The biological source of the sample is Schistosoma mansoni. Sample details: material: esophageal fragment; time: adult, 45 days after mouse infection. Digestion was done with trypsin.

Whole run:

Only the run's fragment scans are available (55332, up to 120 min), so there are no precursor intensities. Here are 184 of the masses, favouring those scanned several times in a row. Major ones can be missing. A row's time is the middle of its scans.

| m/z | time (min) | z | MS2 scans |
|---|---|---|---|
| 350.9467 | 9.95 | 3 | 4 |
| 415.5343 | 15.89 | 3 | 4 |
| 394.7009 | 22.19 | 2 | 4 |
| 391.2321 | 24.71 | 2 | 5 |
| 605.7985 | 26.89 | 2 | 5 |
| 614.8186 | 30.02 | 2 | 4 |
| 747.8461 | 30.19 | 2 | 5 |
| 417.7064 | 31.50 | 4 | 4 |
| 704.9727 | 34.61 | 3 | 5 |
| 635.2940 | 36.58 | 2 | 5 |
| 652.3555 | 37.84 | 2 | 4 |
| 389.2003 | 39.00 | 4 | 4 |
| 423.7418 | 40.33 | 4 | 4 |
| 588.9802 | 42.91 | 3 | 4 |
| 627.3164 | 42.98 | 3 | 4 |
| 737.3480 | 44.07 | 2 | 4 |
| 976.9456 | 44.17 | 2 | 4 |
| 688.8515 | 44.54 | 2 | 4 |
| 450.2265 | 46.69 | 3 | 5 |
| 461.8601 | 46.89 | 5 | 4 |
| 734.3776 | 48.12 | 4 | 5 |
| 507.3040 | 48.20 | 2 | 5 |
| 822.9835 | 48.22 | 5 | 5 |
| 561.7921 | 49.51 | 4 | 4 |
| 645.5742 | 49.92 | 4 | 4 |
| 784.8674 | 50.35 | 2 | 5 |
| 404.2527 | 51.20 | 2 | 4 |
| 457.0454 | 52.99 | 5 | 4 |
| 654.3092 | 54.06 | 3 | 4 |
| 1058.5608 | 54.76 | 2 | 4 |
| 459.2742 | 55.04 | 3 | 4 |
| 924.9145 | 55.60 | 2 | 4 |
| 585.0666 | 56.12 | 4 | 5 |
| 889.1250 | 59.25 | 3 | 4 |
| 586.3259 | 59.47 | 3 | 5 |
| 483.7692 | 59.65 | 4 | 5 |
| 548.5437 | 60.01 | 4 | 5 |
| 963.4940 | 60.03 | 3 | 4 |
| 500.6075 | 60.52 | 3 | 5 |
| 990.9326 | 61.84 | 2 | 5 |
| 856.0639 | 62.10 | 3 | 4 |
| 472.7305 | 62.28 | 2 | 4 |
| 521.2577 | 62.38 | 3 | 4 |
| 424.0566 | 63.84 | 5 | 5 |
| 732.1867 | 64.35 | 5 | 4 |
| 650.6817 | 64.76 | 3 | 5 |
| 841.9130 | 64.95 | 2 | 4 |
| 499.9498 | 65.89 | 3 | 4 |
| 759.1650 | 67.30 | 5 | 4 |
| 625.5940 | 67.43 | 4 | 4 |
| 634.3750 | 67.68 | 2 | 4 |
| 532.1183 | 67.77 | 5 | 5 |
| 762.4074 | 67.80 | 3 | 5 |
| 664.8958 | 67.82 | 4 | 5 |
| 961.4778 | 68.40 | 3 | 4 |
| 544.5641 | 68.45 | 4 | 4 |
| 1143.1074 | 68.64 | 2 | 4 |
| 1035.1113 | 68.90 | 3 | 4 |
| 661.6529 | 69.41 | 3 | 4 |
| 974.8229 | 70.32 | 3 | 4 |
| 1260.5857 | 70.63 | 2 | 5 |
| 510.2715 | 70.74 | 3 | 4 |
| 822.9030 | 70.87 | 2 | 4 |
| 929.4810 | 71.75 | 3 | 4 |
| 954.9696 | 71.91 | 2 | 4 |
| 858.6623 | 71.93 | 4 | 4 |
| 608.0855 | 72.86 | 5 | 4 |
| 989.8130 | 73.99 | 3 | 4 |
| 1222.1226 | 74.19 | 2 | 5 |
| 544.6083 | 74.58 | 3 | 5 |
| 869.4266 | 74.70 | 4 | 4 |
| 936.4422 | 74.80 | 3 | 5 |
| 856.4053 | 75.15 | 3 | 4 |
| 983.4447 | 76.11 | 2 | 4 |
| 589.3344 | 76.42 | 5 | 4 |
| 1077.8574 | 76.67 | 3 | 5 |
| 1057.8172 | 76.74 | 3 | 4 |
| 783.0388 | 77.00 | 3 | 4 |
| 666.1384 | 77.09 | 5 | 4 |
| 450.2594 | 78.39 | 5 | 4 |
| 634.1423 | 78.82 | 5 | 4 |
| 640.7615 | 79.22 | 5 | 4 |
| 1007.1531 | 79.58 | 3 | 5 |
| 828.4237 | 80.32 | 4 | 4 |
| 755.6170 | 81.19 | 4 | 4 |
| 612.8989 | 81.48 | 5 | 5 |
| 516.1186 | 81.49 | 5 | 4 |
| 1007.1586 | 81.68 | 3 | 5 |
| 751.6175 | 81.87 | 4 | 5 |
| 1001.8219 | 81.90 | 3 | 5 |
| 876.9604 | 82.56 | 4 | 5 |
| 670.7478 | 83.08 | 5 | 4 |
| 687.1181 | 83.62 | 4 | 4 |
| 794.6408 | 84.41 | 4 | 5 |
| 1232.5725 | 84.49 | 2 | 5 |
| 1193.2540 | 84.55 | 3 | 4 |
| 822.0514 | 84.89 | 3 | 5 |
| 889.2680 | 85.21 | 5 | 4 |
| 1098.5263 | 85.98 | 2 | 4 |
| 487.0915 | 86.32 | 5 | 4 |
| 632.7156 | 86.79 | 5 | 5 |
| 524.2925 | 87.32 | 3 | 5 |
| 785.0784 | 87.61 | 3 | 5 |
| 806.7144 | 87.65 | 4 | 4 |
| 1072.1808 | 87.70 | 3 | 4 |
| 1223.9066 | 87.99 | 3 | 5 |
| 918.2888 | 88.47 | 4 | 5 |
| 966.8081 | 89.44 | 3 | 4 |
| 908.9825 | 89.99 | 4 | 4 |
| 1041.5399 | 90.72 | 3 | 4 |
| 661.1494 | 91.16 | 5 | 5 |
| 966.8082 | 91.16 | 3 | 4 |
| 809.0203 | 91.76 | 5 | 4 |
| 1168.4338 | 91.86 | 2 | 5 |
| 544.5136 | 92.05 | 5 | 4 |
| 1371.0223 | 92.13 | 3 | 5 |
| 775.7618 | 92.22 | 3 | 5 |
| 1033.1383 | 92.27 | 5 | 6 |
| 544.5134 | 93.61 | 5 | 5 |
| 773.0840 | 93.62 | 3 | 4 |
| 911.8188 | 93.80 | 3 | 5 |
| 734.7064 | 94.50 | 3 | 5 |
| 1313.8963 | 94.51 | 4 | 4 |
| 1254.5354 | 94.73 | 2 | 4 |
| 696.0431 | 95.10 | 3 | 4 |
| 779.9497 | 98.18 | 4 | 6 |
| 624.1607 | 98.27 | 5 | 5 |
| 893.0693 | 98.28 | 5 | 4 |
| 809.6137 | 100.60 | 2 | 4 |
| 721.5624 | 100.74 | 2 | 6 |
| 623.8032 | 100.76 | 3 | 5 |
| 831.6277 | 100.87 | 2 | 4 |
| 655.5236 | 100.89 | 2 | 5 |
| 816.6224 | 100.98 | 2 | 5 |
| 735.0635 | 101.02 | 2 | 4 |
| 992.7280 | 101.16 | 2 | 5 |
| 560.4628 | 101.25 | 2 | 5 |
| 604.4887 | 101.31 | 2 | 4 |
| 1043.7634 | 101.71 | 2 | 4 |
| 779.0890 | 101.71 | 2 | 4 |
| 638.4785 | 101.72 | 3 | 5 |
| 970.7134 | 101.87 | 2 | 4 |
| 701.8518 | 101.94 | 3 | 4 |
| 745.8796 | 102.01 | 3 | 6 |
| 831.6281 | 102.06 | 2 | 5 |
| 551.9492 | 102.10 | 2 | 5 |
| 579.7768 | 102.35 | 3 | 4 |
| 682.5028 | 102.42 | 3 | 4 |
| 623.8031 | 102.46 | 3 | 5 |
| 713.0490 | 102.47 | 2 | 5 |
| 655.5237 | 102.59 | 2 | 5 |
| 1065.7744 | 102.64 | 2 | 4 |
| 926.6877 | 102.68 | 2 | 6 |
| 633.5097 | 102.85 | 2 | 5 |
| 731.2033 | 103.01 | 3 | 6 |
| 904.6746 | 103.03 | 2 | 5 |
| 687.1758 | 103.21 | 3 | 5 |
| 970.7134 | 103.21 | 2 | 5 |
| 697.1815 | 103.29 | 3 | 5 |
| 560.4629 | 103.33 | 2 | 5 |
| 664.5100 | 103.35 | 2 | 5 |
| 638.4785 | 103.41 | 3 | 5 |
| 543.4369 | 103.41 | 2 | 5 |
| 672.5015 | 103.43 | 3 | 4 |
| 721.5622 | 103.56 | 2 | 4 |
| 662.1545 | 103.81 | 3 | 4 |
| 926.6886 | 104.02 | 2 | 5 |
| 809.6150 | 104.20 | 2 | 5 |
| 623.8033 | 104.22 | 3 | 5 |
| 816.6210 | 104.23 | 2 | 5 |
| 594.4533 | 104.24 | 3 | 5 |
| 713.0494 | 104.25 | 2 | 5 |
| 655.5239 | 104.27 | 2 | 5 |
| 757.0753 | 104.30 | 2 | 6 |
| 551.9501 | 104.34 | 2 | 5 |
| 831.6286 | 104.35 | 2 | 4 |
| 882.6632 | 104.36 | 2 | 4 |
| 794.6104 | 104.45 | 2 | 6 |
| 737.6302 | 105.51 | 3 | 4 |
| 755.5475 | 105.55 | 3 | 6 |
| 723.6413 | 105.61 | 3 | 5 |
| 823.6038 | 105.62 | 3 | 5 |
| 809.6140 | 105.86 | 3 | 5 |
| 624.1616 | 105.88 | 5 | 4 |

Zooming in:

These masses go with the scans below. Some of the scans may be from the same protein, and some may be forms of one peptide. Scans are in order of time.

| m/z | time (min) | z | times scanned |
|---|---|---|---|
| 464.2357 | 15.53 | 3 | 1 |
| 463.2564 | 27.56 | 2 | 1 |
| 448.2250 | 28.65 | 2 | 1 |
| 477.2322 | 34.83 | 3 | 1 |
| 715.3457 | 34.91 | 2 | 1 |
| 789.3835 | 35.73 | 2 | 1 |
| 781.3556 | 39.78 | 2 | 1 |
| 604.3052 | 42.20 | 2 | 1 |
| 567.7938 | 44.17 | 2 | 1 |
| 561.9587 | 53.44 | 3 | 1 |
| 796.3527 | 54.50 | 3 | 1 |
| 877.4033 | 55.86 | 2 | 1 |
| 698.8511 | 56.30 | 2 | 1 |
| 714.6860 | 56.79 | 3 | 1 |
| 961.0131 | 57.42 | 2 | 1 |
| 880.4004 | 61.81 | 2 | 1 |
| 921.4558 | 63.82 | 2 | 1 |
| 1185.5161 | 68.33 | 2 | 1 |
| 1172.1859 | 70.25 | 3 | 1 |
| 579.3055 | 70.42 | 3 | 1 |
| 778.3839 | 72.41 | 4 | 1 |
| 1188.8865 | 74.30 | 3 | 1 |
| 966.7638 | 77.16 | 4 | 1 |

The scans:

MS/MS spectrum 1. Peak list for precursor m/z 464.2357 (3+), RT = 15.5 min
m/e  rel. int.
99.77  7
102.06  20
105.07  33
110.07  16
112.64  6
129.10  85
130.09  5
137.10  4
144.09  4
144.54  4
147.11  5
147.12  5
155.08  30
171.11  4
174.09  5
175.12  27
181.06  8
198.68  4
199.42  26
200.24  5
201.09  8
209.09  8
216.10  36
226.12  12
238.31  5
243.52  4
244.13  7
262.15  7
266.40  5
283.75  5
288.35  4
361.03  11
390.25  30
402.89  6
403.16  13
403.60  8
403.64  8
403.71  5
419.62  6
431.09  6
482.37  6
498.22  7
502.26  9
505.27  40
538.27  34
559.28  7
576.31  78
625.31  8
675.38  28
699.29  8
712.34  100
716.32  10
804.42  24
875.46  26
Candidate sequences:
- DKNSAAEVADKSR (95%)
Source protein: peptidylprolyl isomerase (G4VD59)
Interpreted peaks:
mz,ion
102.06,E immonium
175.12,y1
226.12,b2-H2O
244.13,b2
262.15,y2
390.25,y3
505.27,y4
559.28,y5-NH3
576.31,y5
675.38,y6
699.29,b7-NH3
716.32,b7
804.42,y7
875.46,y8

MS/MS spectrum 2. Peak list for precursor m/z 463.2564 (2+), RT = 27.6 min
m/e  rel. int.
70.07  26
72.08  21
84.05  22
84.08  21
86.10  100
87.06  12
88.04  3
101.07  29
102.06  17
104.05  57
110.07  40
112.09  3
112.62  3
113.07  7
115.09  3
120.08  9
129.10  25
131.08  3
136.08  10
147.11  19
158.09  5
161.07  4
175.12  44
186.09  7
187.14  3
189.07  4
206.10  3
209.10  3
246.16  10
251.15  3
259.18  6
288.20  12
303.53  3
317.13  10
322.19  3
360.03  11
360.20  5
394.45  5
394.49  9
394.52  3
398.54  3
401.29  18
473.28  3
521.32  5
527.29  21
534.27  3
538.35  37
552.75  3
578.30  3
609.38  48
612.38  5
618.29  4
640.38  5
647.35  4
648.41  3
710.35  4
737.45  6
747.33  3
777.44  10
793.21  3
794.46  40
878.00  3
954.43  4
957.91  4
Candidate sequences:
- MGQAHLLR (99%)
Source protein: peptidylprolyl isomerase (G4VD59)
Interpreted peaks:
mz,ion
84.05,Q-NH3 immonium
86.10,L/I immonium
101.07,Q immonium
104.05,M immonium
110.07,H immonium
112.09,R-NH3 immonium
158.09,y1-NH3
161.07,a2
175.12,y1
186.09,GQ internal
189.07,b2
209.10,AH internal
251.15,HL internal
288.20,y2
317.13,b3
322.19,AHL internal
401.29,y3
521.32,y4-NH3
538.35,y4
609.38,y5
737.45,y6
777.44,y7-NH3
794.46,y7

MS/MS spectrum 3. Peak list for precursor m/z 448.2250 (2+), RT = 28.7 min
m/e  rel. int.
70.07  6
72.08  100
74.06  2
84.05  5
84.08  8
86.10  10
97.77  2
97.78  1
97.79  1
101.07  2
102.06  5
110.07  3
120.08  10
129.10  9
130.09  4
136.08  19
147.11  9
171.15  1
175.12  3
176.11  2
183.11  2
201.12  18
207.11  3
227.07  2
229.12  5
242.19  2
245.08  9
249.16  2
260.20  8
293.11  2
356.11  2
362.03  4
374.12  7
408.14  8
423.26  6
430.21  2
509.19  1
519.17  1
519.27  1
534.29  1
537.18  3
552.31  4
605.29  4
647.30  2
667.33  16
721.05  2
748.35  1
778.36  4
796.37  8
Candidate sequences:
- VEDEYLK (99%)
Source protein: peptidylprolyl isomerase (G4VD59)
Interpreted peaks:
mz,ion
72.08,V immonium
84.05,E-H2O immonium
84.08,K-NH3 immonium
86.10,L/I immonium
102.06,E immonium
129.10,y1-H2O
130.09,y1-NH3
136.08,Y immonium
147.11,y1
201.12,a2
227.07,ED-H2O internal
229.12,b2
242.19,y2-H2O
245.08,ED internal
260.20,y2
293.11,EY internal
356.11,EDE-H2O internal
374.12,EDE internal
408.14,DEY internal
423.26,y3
534.29,y4-H2O
537.18,EDEY internal
552.31,y4
667.33,y5
778.36,y6-H2O
796.37,y6

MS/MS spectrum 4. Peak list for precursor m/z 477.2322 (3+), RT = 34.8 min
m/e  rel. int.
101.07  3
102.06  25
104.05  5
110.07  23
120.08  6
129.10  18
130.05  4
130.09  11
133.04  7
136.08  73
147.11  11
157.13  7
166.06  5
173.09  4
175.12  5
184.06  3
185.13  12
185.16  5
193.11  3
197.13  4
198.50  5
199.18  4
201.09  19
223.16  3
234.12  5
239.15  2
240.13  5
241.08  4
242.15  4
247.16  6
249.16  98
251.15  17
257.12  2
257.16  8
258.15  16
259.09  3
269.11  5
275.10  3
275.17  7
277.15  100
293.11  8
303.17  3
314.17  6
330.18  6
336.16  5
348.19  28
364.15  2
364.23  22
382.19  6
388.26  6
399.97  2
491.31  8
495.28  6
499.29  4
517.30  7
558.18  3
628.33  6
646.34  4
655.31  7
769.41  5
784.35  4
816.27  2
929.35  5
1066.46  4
Candidate sequences:
- LLHMC[Carbamidomethyl]EEEIQK (90%)
- LHLMC[Carbamidomethyl]EEEIQK (5%)
The order of two neighbouring residues is in doubt.
Source protein: peptidylprolyl isomerase (G4VD59)
Interpreted peaks (top candidate):
mz,ion
102.06,E immonium
104.05,M immonium
110.07,H immonium
129.10,y1-H2O
130.09,y1-NH3
133.04,C(cam) immonium
147.11,y1
199.18,a2
257.16,y2-H2O
258.15,y2-NH3
275.17,y2
364.23,b3
382.19,LHM internal
388.26,y3
495.28,b4
499.29,y4-H2O
517.30,y4
558.18,HMC[Carbamidomethyl]E internal
628.33,y5-H2O
646.34,y5
655.31,b5
784.35,b6
1066.46,y8

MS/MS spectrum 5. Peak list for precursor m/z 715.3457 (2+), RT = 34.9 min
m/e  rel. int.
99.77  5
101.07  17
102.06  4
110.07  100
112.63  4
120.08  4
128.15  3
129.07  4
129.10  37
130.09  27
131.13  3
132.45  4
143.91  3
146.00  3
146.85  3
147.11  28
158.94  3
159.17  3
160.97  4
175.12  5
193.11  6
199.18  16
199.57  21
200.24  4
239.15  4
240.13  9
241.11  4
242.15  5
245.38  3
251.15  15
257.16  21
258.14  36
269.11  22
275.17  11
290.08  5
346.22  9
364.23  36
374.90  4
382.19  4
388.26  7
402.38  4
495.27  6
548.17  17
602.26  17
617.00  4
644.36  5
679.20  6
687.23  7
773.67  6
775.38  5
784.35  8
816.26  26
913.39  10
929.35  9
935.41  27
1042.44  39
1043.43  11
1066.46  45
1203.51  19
The same neutral mass as scan 4, at another charge and at about the same time. Recurring here: scan 4's b3, b4, b6, y1, y2, y3 and y8.
Candidate sequences:
- LLHMC[Carbamidomethyl]EEEIQK (99%)
Source protein: peptidylprolyl isomerase (G4VD59)
Interpreted peaks:
mz,ion
101.07,Q immonium
102.06,E immonium
110.07,H immonium
129.10,y1-H2O
130.09,y1-NH3
147.11,y1
199.18,a2
241.11,HM-CO internal
242.15,IQ internal
251.15,LH internal
257.16,y2-H2O
258.14,y2-NH3
269.11,HM internal
275.17,y2
290.08,C[Carbamidomethyl]E internal
346.22,b3-H2O
364.23,b3
382.19,LHM internal
388.26,y3
495.27,b4
548.17,C[Carbamidomethyl]EEE internal
602.26,y9++
775.38,y6
784.35,b6
913.39,b7
935.41,y7
1042.44,b8
1066.46,y8
1203.51,y9

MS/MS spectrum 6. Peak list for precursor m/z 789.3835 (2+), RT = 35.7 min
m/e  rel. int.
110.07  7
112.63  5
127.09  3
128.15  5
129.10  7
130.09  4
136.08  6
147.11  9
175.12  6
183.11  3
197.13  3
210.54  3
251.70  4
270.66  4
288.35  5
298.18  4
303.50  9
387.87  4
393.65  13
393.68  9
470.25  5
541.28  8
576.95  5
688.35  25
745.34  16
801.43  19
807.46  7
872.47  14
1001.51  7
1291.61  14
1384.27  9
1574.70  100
Candidate sequences:
- LSSSSDEALFAHTGR (99%)
Source protein: Ubiquitin conjugation factor E4 A (A0A3Q0KDX8)
Interpreted peaks:
mz,ion
110.07,H immonium
175.12,y1
183.11,b2-H2O
470.25,y4
541.28,y5
688.35,y6
801.43,y7
872.47,y8
1001.51,y9

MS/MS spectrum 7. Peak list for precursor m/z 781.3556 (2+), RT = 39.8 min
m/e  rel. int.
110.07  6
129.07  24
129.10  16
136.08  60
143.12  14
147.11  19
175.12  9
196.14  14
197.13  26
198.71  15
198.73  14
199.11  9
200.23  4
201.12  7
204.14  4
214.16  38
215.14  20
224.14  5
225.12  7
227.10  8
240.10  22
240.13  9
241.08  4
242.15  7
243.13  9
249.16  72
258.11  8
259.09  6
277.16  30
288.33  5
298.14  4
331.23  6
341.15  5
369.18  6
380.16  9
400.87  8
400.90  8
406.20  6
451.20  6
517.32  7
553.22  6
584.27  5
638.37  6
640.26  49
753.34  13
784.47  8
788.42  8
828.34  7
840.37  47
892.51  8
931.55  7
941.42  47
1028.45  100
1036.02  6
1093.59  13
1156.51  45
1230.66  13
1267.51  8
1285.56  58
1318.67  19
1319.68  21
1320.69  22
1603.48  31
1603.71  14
Candidate sequences:
- YLEQSTSLSC[Carbamidomethyl]MSR (99%)
Source protein: Ubiquitin conjugation factor E4 A (A0A3Q0KDX8)
Interpreted peaks:
mz,ion
136.08,Y immonium
175.12,y1
201.12,SL internal
215.14,LE-CO internal
225.12,LE-H2O internal
240.10,EQ-H2O internal
243.13,LE internal
249.16,a2
258.11,EQ internal
277.16,b2
406.20,b3
553.22,y4
640.26,y5
753.34,y6
840.37,y7
941.42,y8
1028.45,y9
1156.51,y10
1285.56,y11

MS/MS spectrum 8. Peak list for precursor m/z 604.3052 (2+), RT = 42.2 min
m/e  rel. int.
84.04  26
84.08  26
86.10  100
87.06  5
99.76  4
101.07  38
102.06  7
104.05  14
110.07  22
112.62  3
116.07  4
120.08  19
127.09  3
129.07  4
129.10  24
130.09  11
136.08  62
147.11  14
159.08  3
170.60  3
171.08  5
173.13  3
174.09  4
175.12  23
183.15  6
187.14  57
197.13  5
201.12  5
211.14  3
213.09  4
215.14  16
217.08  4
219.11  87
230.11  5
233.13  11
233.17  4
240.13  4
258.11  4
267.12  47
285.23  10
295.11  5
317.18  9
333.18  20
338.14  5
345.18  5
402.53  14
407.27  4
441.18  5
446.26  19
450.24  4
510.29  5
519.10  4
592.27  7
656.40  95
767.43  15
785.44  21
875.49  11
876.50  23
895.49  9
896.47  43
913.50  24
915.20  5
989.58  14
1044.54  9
Candidate sequences:
- YMQEPLLGEK (99%)
Source protein: Putative receptor protein tyrosine phosphatase n,(Ia2) (A0A3Q0KPQ9)
Interpreted peaks:
mz,ion
84.04,E-H2O immonium
84.08,K-NH3 immonium
86.10,L/I immonium
101.07,Q immonium
102.06,E immonium
104.05,M immonium
129.10,y1-H2O
130.09,y1-NH3
136.08,Y immonium
147.11,y1
183.15,PL-CO internal
211.14,PL internal
230.11,QE-CO internal
258.11,QE internal
267.12,a2
295.11,b2
333.18,y3
446.26,y4
510.29,PLLGE internal
656.40,y6
767.43,y7-H2O
785.44,y7
895.49,y8-H2O
896.47,y8-NH3
913.50,y8
1044.54,y9

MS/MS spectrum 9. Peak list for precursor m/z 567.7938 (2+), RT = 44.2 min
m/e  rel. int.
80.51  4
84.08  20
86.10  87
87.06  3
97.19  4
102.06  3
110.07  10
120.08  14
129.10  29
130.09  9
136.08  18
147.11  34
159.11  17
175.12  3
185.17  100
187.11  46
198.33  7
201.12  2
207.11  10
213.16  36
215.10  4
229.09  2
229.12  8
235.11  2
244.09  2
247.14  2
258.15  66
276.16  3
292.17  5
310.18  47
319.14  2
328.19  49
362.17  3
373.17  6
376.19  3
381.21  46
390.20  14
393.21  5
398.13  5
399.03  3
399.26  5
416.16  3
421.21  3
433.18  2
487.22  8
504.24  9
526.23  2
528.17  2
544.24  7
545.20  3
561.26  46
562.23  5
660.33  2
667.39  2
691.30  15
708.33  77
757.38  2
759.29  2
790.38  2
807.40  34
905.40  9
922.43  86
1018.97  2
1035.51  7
Candidate sequences:
- VLDVFGNNEK (99%)
Source protein: peptidylprolyl isomerase (G4VD59)
Interpreted peaks:
mz,ion
84.08,K-NH3 immonium
86.10,L/I immonium
87.06,N immonium
102.06,E immonium
120.08,F immonium
129.10,y1-H2O
130.09,y1-NH3
147.11,y1
185.17,a2
187.11,DV-CO internal
201.12,LD-CO internal
213.16,b2
215.10,DV internal
229.09,NN internal
229.12,LD internal
244.09,NE internal
247.14,VF internal
258.15,y2-H2O
276.16,y2
310.18,b3-H2O
319.14,FGN internal
328.19,b3
362.17,DVF internal
373.17,y3-NH3
390.20,y3
433.18,FGNN internal
487.22,y4-NH3
504.24,y4
544.24,y5-NH3
561.26,y5
691.30,y6-NH3
708.33,y6
790.38,y7-NH3
807.40,y7
905.40,y8-NH3
922.43,y8
1035.51,y9

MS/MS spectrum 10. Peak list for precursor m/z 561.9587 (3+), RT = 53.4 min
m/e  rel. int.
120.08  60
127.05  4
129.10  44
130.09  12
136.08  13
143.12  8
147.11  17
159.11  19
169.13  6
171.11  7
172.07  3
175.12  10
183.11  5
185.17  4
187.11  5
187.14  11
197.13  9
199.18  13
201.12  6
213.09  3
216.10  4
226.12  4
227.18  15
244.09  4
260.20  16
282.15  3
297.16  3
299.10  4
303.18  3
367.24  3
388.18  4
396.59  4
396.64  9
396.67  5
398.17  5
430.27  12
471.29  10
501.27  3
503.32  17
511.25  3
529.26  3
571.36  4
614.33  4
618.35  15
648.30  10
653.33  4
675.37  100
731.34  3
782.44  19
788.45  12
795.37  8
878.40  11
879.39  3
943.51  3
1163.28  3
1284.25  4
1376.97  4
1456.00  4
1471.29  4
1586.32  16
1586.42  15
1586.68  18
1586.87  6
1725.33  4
Candidate sequences:
- NEKFEFTIGN[Deamidated]GSVIK (99%)
Source protein: peptidylprolyl isomerase (G4VD59)
Interpreted peaks:
mz,ion
120.08,F immonium
129.10,y1-H2O
130.09,y1-NH3
143.12,IG-CO internal
147.11,y1
159.11,SV-CO internal
171.11,IG internal
187.11,SV internal
216.10,a2
244.09,b2
260.20,y2
503.32,y5
618.35,y6
648.30,b5
675.37,y7
788.45,y8
795.37,b6
878.40,b7-H2O
879.39,b7-NH3

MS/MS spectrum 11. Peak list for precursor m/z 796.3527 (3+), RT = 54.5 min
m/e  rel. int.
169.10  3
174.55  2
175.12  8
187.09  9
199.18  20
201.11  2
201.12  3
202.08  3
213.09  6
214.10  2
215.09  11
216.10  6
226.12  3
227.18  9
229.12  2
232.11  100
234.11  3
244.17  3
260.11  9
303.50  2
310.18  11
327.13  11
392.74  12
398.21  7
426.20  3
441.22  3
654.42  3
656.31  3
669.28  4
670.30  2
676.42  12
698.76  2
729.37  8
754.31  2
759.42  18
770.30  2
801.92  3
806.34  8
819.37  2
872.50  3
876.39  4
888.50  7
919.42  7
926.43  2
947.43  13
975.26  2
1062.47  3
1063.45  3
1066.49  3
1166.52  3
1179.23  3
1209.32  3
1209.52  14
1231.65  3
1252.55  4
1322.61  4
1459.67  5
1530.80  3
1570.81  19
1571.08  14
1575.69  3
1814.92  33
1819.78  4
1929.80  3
Candidate sequences:
- C[Carbamidomethyl]VPDNVQDHLFDAGYSQMYK (99%)
Source protein: Putative receptor protein tyrosine phosphatase n,(Ia2) (A0A3Q0KPQ9)
Interpreted peaks:
mz,ion
232.11,a2
260.11,b2
310.18,y2
327.13,PDN internal
426.20,VPDN internal
441.22,y3
656.31,y5
669.28,PDNVQD internal
819.37,y6
876.39,y7
947.43,y8
1062.47,y9
1209.52,y10
1322.61,y11
1459.67,y12
1929.80,b17-NH3

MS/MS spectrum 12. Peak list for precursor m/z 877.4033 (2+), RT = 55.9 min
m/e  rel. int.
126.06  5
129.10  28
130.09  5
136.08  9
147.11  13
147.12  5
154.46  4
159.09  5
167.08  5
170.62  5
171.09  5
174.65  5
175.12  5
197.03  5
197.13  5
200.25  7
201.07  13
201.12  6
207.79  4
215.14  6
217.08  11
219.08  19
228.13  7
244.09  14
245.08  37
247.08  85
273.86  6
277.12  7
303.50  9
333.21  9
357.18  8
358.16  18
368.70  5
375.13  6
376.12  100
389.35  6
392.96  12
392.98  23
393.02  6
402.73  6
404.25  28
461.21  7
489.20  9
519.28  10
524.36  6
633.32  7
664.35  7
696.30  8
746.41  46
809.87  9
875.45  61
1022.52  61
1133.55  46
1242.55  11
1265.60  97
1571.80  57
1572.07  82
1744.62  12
Candidate sequences:
- MDEIDQFELNDASVK (99%)
Source protein: Putative receptor protein tyrosine phosphatase n,(Ia2) (A0A3Q0KPQ9)
Interpreted peaks:
mz,ion
129.10,y1-H2O
130.09,y1-NH3
147.11,y1
217.08,DE-CO internal
219.08,a2
228.13,LN internal
244.09,DQ internal
245.08,DE internal
247.08,b2
277.12,FE internal
333.21,y3
357.18,IDQ internal
358.16,DEI internal
376.12,b3
404.25,y4
461.21,a4
489.20,b4
519.28,y5
633.32,y6
746.41,y7
875.45,y8
1022.52,y9
1133.55,y10-NH3
1265.60,y11

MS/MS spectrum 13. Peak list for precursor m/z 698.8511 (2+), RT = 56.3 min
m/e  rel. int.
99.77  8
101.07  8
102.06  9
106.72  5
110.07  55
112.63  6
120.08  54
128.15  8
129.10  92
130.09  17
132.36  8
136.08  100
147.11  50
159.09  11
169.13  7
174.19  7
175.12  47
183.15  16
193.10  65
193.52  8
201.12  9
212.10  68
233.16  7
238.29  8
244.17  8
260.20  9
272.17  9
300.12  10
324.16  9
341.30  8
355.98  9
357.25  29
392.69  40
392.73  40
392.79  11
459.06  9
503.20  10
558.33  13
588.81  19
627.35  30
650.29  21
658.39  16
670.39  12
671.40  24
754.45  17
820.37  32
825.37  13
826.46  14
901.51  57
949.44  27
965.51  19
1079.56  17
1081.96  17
Candidate sequences:
- GYPNFM[Oxidation]LSNPLK (99%)
Source protein: Putative receptor protein tyrosine phosphatase n,(Ia2) (A0A3Q0KPQ9)
Interpreted peaks:
mz,ion
120.08,F immonium
129.10,y1-H2O
130.09,y1-NH3
136.08,Y immonium
147.11,y1
193.10,a2
260.20,y2
357.25,y3
558.33,y5
588.81,y10++
671.40,y6
754.45,y7-CH4SO
901.51,y8-CH4SO
965.51,y8
1079.56,y9

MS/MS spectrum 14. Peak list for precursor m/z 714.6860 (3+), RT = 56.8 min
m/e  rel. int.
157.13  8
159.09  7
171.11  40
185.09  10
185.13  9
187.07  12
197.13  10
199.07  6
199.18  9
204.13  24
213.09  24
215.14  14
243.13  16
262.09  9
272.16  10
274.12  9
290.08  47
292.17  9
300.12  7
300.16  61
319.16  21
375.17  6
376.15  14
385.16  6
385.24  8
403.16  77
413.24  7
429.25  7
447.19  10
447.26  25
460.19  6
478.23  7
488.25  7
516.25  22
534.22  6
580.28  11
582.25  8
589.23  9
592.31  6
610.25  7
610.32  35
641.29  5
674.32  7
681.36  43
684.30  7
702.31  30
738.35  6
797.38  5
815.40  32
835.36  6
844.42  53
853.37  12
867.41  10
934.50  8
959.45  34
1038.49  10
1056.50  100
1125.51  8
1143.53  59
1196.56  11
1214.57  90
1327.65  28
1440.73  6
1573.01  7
Candidate sequences:
- LGEIC[Carbamidomethyl]ELIASPDYAYKDGK (99%)
Source protein: peptidylprolyl isomerase (G4VD59)
Interpreted peaks:
mz,ion
157.13,IA-CO internal
171.11,b2
185.09,SP internal
185.13,IA internal
187.07,GE internal
204.13,y2
213.09,PD internal
215.14,EI-CO internal
243.13,EI internal
262.09,C[Carbamidomethyl]E-CO internal
272.16,a3
274.12,IC[Carbamidomethyl] internal
290.08,C[Carbamidomethyl]E internal
292.17,YK internal
300.12,SPD internal
300.16,b3
319.16,y3
376.15,PDY internal
385.16,EIC[Carbamidomethyl]-H2O internal
385.24,a4
403.16,EIC[Carbamidomethyl] internal
413.24,b4
429.25,y4-H2O
447.19,PDYA internal
447.26,y4
460.19,GEIC[Carbamidomethyl] internal
478.23,AYKD internal
516.25,IC[Carbamidomethyl]EL internal
592.31,y5-H2O
610.25,PDYAY internal
610.32,y5
674.32,a6
681.36,y6
684.30,b6-H2O
702.31,b6
738.35,PDYAYK internal
797.38,b7-H2O
815.40,b7
844.42,y7
959.45,y8
1038.49,y9-H2O
1056.50,y9
1125.51,y10-H2O
1143.53,y10
1196.56,y11-H2O
1214.57,y11
1327.65,y12
1440.73,y13

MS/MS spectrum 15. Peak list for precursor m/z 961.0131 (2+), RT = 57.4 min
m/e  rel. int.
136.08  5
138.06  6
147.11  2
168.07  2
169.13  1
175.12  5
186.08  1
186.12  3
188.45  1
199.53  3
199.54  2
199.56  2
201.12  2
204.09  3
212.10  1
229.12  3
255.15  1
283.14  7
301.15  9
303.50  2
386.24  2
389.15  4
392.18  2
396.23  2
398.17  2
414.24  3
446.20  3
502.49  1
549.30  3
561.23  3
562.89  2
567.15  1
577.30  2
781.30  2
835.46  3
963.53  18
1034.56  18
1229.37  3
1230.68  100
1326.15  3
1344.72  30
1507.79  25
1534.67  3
Candidate sequences:
- GKDIYNPVAGAEATIVFR (99%)
Source protein: peptidylprolyl isomerase (G4VD59)
Interpreted peaks:
mz,ion
136.08,Y immonium
175.12,y1
186.12,b2
201.12,DI-CO internal
212.10,NP internal
229.12,DI internal
283.14,b3-H2O
301.15,b3
386.24,a4
392.18,DIY internal
396.23,b4-H2O
414.24,b4
549.30,a5
577.30,b5
835.46,y7
963.53,y9
1034.56,y10
1230.68,y12
1344.72,y13
1507.79,y14

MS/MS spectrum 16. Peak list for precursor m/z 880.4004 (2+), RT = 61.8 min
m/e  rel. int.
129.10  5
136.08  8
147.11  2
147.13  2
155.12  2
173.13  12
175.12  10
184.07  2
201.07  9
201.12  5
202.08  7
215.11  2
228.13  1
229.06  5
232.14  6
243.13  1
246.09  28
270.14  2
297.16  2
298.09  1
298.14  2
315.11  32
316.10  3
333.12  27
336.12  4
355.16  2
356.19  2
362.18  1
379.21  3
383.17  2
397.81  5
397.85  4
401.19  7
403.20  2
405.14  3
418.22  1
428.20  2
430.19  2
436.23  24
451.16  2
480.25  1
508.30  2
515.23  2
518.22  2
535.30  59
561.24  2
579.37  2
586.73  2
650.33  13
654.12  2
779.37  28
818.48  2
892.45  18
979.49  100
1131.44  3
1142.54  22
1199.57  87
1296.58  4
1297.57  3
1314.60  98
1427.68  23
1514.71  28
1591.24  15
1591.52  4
Candidate sequences:
- MNSIDGYSIEDVGFGR (99%)
Source protein: Putative receptor protein tyrosine phosphatase n,(Ia2) (A0A3Q0KPQ9)
Interpreted peaks:
mz,ion
136.08,Y immonium
173.13,SI-CO internal
175.12,y1
184.07,NS-H2O internal
201.12,SI internal
202.08,NS internal
215.11,y2-NH3
229.06,b2-NH3
232.14,y2
243.13,IE internal
246.09,b2
315.11,b3-H2O
316.10,b3-NH3
333.12,b3
336.12,DGY internal
362.18,y3-NH3
379.21,y3
428.20,b4-H2O
430.19,NSID internal
436.23,y4
535.30,y5
650.33,y6
779.37,y7
892.45,y8
979.49,y9
1142.54,y10
1199.57,y11
1296.58,y12-H2O
1297.57,y12-NH3
1314.60,y12
1427.68,y13
1514.71,y14

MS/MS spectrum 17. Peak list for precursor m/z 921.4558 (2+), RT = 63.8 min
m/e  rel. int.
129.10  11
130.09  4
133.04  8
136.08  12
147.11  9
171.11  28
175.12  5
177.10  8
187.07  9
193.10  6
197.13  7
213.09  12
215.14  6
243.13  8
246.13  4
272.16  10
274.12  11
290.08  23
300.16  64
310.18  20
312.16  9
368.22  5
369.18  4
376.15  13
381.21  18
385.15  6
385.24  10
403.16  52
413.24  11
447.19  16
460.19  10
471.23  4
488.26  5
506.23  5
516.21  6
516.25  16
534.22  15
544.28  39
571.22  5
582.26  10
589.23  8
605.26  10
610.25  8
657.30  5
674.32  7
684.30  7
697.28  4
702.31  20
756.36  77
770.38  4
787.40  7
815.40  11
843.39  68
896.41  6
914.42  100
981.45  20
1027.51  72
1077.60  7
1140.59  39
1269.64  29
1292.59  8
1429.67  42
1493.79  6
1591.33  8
Relative to scan 14, this peptide measures about 300.14 Da lighter. The peaks in common include that scan's b2, b3, b4, b6 and b7. Shifted by that mass: that scan's y4 to 147.11 (y1 here), y5 to 310.18 (y2 here), y6 to 381.21 (y3 here), y7 to 544.28 (y4 here), y9 to 756.36 (y6 here).
Candidate sequences:
- LGEIC[Carbamidomethyl]ELIASPDYAYK (99%)
Source protein: peptidylprolyl isomerase (G4VD59)
Interpreted peaks:
mz,ion
129.10,y1-H2O
130.09,y1-NH3
133.04,C(cam) immonium
136.08,Y immonium
147.11,y1
171.11,b2
187.07,GE internal
213.09,PD internal
215.14,EI-CO internal
243.13,EI internal
246.13,IC[Carbamidomethyl]-CO internal
272.16,a3
274.12,IC[Carbamidomethyl] internal
290.08,C[Carbamidomethyl]E internal
300.16,b3
310.18,y2
376.15,PDY internal
381.21,y3
385.15,EIC[Carbamidomethyl]-H2O internal
385.24,a4
403.16,EIC[Carbamidomethyl] internal
413.24,b4
447.19,PDYA internal
460.19,GEIC[Carbamidomethyl] internal
516.25,IC[Carbamidomethyl]EL internal
544.28,y4
610.25,PDYAY internal
674.32,a6
684.30,b6-H2O
702.31,b6
756.36,y6
787.40,a7
815.40,b7
843.39,y7
896.41,y8-H2O
914.42,y8
1027.51,y9
1140.59,y10
1269.64,y11
1429.67,y12

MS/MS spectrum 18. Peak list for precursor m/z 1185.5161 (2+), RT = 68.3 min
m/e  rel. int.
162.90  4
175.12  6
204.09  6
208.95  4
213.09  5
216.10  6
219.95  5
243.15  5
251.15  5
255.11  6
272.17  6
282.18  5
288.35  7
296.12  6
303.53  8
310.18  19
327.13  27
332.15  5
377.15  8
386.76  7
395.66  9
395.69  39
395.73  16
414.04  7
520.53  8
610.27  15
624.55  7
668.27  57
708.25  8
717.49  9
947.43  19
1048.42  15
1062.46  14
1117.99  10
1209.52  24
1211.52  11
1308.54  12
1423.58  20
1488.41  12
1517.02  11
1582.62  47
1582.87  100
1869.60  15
Candidate sequences:
- C[Carbamidomethyl]VPDN[Ammonia-loss]VQDHLFDAGYSQMYK (30%)
- C[Carbamidomethyl]VPDNVQ[Ammonia-loss]DHLFDAGYSQMYK (5%)
- anything else (65%)
Localization is not certain.
Source protein: Putative receptor protein tyrosine phosphatase n,(Ia2) (A0A3Q0KPQ9), if the peptide is right
Interpreted peaks (top candidate):
mz,ion
310.18,y2
668.27,b6
947.43,y8
1048.42,b9
1062.46,y9
1209.52,y10
1308.54,b11
1423.58,b12

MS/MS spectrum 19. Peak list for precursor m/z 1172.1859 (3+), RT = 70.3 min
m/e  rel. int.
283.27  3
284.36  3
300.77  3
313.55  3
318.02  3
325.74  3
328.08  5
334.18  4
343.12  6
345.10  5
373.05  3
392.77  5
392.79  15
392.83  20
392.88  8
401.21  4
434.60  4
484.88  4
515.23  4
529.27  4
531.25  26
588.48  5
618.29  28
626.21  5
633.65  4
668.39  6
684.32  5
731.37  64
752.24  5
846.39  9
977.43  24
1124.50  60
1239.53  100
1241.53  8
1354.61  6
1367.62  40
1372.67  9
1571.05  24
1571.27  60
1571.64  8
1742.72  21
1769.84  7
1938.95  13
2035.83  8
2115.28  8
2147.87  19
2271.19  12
Candidate sequences:
- [Acetyl]-ADNDGQESGAQQRVEDEYLKDFMDLSPSGDR (90%)
Source protein: peptidylprolyl isomerase (G4VD59)
Interpreted peaks:
mz,ion
343.12,b3
345.10,DND internal
531.25,y5
618.29,y6
626.21,b6-NH3
731.37,y7
846.39,y8
977.43,y9
1124.50,y10
1239.53,y11
1367.62,y12
1742.72,b16

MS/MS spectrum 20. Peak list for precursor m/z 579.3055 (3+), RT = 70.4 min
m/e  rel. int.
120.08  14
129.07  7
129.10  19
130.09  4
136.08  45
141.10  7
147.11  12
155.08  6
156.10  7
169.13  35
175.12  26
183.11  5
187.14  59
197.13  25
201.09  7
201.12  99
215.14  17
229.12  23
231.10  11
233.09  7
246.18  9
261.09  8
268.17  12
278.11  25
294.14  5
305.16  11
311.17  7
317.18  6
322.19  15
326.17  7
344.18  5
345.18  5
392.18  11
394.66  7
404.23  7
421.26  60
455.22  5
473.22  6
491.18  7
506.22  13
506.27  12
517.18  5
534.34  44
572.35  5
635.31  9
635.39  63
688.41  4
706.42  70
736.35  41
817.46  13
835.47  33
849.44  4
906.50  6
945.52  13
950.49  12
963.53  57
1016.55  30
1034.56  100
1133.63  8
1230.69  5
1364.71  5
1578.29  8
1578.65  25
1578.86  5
Against scan 15, the neutral mass is about 185.12 Da lighter. The peaks in common include that scan's y1, y7, y9, y10 and y12. Moved by the same mass: scan 15's b4 to 229.12 (b2 here), b5 to 392.18 (b3 here).
Candidate sequences:
- DIYNPVAGAEATIVFR (99%)
Source protein: peptidylprolyl isomerase (G4VD59)
Interpreted peaks:
mz,ion
120.08,F immonium
129.07,AG internal
136.08,Y immonium
169.13,PV-CO internal
175.12,y1
187.14,TI-CO internal
197.13,PV internal
201.09,AE internal
201.12,a2
215.14,TI internal
229.12,b2
268.17,PVA internal
278.11,YN internal
305.16,y2-NH3
311.17,NPV internal
322.19,y2
392.18,b3
404.23,y3-NH3
421.26,y3
506.22,b4
534.34,y4
635.39,y5
688.41,y6-H2O
706.42,y6
817.46,y7-H2O
835.47,y7
906.50,y8
945.52,y9-H2O
963.53,y9
1016.55,y10-H2O
1034.56,y10
1133.63,y11
1230.69,y12

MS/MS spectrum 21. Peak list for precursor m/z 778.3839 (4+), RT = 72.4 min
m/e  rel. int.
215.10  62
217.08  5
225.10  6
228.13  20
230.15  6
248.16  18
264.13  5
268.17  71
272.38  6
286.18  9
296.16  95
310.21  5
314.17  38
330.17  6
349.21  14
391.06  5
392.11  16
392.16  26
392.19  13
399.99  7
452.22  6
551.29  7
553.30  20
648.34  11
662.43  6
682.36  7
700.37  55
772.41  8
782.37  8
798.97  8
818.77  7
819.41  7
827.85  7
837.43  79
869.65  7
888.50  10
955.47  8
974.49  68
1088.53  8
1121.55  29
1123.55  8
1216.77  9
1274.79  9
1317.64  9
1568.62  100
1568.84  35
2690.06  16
Candidate sequences:
- [Acetyl]-ATVQPIVNSHLSELDEDVFHHFGFTTK (90%)
Source protein: Inactive uridine phosphorylase B (UPPB, G4VGH9) (or a close relative)
Interpreted peaks:
mz,ion
215.10,b2
217.08,SE internal
225.10,SH internal
228.13,VQ internal
230.15,y2-H2O
248.16,y2
286.18,a3
296.16,b3-H2O
310.21,PIV internal
314.17,b3
330.17,LSE internal
349.21,y3
553.30,y5
648.34,PIVNSH internal
682.36,y6-H2O
700.37,y6
837.43,y7
974.49,y8
1121.55,y9
1317.64,y11-H2O

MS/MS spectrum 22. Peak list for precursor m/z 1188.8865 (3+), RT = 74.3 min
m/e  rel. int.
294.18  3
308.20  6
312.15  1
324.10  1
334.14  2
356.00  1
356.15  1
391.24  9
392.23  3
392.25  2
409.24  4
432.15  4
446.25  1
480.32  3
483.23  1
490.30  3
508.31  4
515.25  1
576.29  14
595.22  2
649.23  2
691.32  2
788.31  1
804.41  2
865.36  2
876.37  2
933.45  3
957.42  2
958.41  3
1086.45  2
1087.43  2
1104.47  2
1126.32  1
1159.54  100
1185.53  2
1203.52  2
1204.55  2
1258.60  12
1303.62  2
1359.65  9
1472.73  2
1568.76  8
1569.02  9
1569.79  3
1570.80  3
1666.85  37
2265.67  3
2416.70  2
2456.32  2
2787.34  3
Candidate sequences:
- NLTDSTEDVEVTYC[Carbamidomethyl]VGDPPLTVPEELDQC[Carbamidomethyl]LR (90%)
Source protein: peptidylprolyl isomerase (G4VD59)
Interpreted peaks:
mz,ion
308.20,PPL internal
312.15,b3-NH3
324.10,YC[Carbamidomethyl] internal
356.15,PEE internal
409.24,PPLT internal
432.15,C[Carbamidomethyl]VGD internal
508.31,PPLTV internal
576.29,y4
691.32,y5
804.41,y6
876.37,b8
933.45,y7
957.42,b9-H2O
958.41,b9-NH3
1086.45,b10-H2O
1087.43,b10-NH3
1104.47,b10
1159.54,y9
1185.53,b11-H2O
1203.52,b11
1258.60,y10
1359.65,y11
1472.73,y12
1569.79,y13
1570.80,y13 isotope
1666.85,y14

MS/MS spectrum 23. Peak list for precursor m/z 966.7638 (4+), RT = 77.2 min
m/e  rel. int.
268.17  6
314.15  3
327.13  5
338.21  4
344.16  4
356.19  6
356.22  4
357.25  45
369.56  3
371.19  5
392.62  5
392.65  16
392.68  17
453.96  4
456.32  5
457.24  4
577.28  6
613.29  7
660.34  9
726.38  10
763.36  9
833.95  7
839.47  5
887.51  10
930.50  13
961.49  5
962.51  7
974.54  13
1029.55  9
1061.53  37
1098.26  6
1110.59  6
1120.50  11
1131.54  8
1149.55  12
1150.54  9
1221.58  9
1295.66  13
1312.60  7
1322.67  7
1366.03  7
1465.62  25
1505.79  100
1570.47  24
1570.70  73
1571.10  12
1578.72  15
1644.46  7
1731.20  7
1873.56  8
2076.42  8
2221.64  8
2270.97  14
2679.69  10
Candidate sequences:
- LLVSSHLHSPQAAETIFLTNQAPIGEFFTEEVPLK (60%)
- anything else (40%)
Source protein: Ubiquitin conjugation factor E4 A (A0A3Q0KDX8), if the peptide is right
Interpreted peaks:
mz,ion
268.17,PIG internal
344.16,TNQ internal
357.25,y3
456.32,y4
833.95,b16-H2O++
887.51,b8
962.51,y8
974.54,b9
1295.66,y11
1505.79,y13

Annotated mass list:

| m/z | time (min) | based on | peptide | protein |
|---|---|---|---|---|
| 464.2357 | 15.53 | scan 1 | DKNSAAEVADKSR | peptidylprolyl isomerase (G4VD59) |
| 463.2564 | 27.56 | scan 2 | MGQAHLLR | peptidylprolyl isomerase (G4VD59) |
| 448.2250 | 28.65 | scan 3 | VEDEYLK | peptidylprolyl isomerase (G4VD59) |
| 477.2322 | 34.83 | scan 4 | LLHMC[Carbamidomethyl]EEEIQK | peptidylprolyl isomerase (G4VD59) |
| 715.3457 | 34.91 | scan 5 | LLHMC[Carbamidomethyl]EEEIQK | peptidylprolyl isomerase (G4VD59) |
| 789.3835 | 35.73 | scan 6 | LSSSSDEALFAHTGR | Ubiquitin conjugation factor E4 A (A0A3Q0KDX8) |
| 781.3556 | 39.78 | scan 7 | YLEQSTSLSC[Carbamidomethyl]MSR | Ubiquitin conjugation factor E4 A (A0A3Q0KDX8) |
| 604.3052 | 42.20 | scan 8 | YMQEPLLGEK | Putative receptor protein tyrosine phosphatase n,(Ia2) (A0A3Q0KPQ9) |
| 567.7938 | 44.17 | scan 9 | VLDVFGNNEK | peptidylprolyl isomerase (G4VD59) |
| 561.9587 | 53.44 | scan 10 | NEKFEFTIGN[Deamidated]GSVIK | peptidylprolyl isomerase (G4VD59) |
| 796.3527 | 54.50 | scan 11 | C[Carbamidomethyl]VPDNVQDHLFDAGYSQMYK | Putative receptor protein tyrosine phosphatase n,(Ia2) (A0A3Q0KPQ9) |
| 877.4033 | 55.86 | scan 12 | MDEIDQFELNDASVK | Putative receptor protein tyrosine phosphatase n,(Ia2) (A0A3Q0KPQ9) |
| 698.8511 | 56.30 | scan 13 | GYPNFM[Oxidation]LSNPLK | Putative receptor protein tyrosine phosphatase n,(Ia2) (A0A3Q0KPQ9) |
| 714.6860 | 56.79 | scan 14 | LGEIC[Carbamidomethyl]ELIASPDYAYKDGK | peptidylprolyl isomerase (G4VD59) |
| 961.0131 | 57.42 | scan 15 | GKDIYNPVAGAEATIVFR | peptidylprolyl isomerase (G4VD59) |
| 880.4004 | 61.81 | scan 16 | MNSIDGYSIEDVGFGR | Putative receptor protein tyrosine phosphatase n,(Ia2) (A0A3Q0KPQ9) |
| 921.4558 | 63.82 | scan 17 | LGEIC[Carbamidomethyl]ELIASPDYAYK | peptidylprolyl isomerase (G4VD59) |
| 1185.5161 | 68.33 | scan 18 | C[Carbamidomethyl]VPDN[Ammonia-loss]VQDHLFDAGYSQMYK (only a guess) | Putative receptor protein tyrosine phosphatase n,(Ia2) (A0A3Q0KPQ9), if the peptide is right |
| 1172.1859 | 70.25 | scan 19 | [Acetyl]-ADNDGQESGAQQRVEDEYLKDFMDLSPSGDR | peptidylprolyl isomerase (G4VD59) |
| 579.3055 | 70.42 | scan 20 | DIYNPVAGAEATIVFR | peptidylprolyl isomerase (G4VD59) |
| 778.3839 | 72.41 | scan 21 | [Acetyl]-ATVQPIVNSHLSELDEDVFHHFGFTTK | UPPB (or a close relative) |
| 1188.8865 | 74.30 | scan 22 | NLTDSTEDVEVTYC[Carbamidomethyl]VGDPPLTVPEELDQC[Carbamidomethyl]LR | peptidylprolyl isomerase (G4VD59) |
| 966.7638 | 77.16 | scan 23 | LLVSSHLHSPQAAETIFLTNQAPIGEFFTEEVPLK (uncertain) | Ubiquitin conjugation factor E4 A (A0A3Q0KDX8), if the peptide is right |

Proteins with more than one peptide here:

- Scans 1, 2, 3, 4, 5, 9, 10, 14, 15, 17, 19, 20 and 22: 12 peptides of peptidylprolyl isomerase (G4VD59). These scans cover residues 2-32, 79-93, 104-122, 154-202, 217-229, 333-342, 347-354 and 380-390 of its 430 residues.
- Scans 6 and 7: 2 peptides of Ubiquitin conjugation factor E4 A (A0A3Q0KDX8). These scans cover residues 568-580 and 917-931 of its 1188 residues. Scan 23 may belong here too.
- Scans 8, 11, 12, 13 and 16: 5 peptides of Putative receptor protein tyrosine phosphatase n,(Ia2) (A0A3Q0KPQ9). These scans cover residues 45-64, 138-149, 252-261, 368-383 and 636-650 of its 806 residues. Scan 18 may belong here too.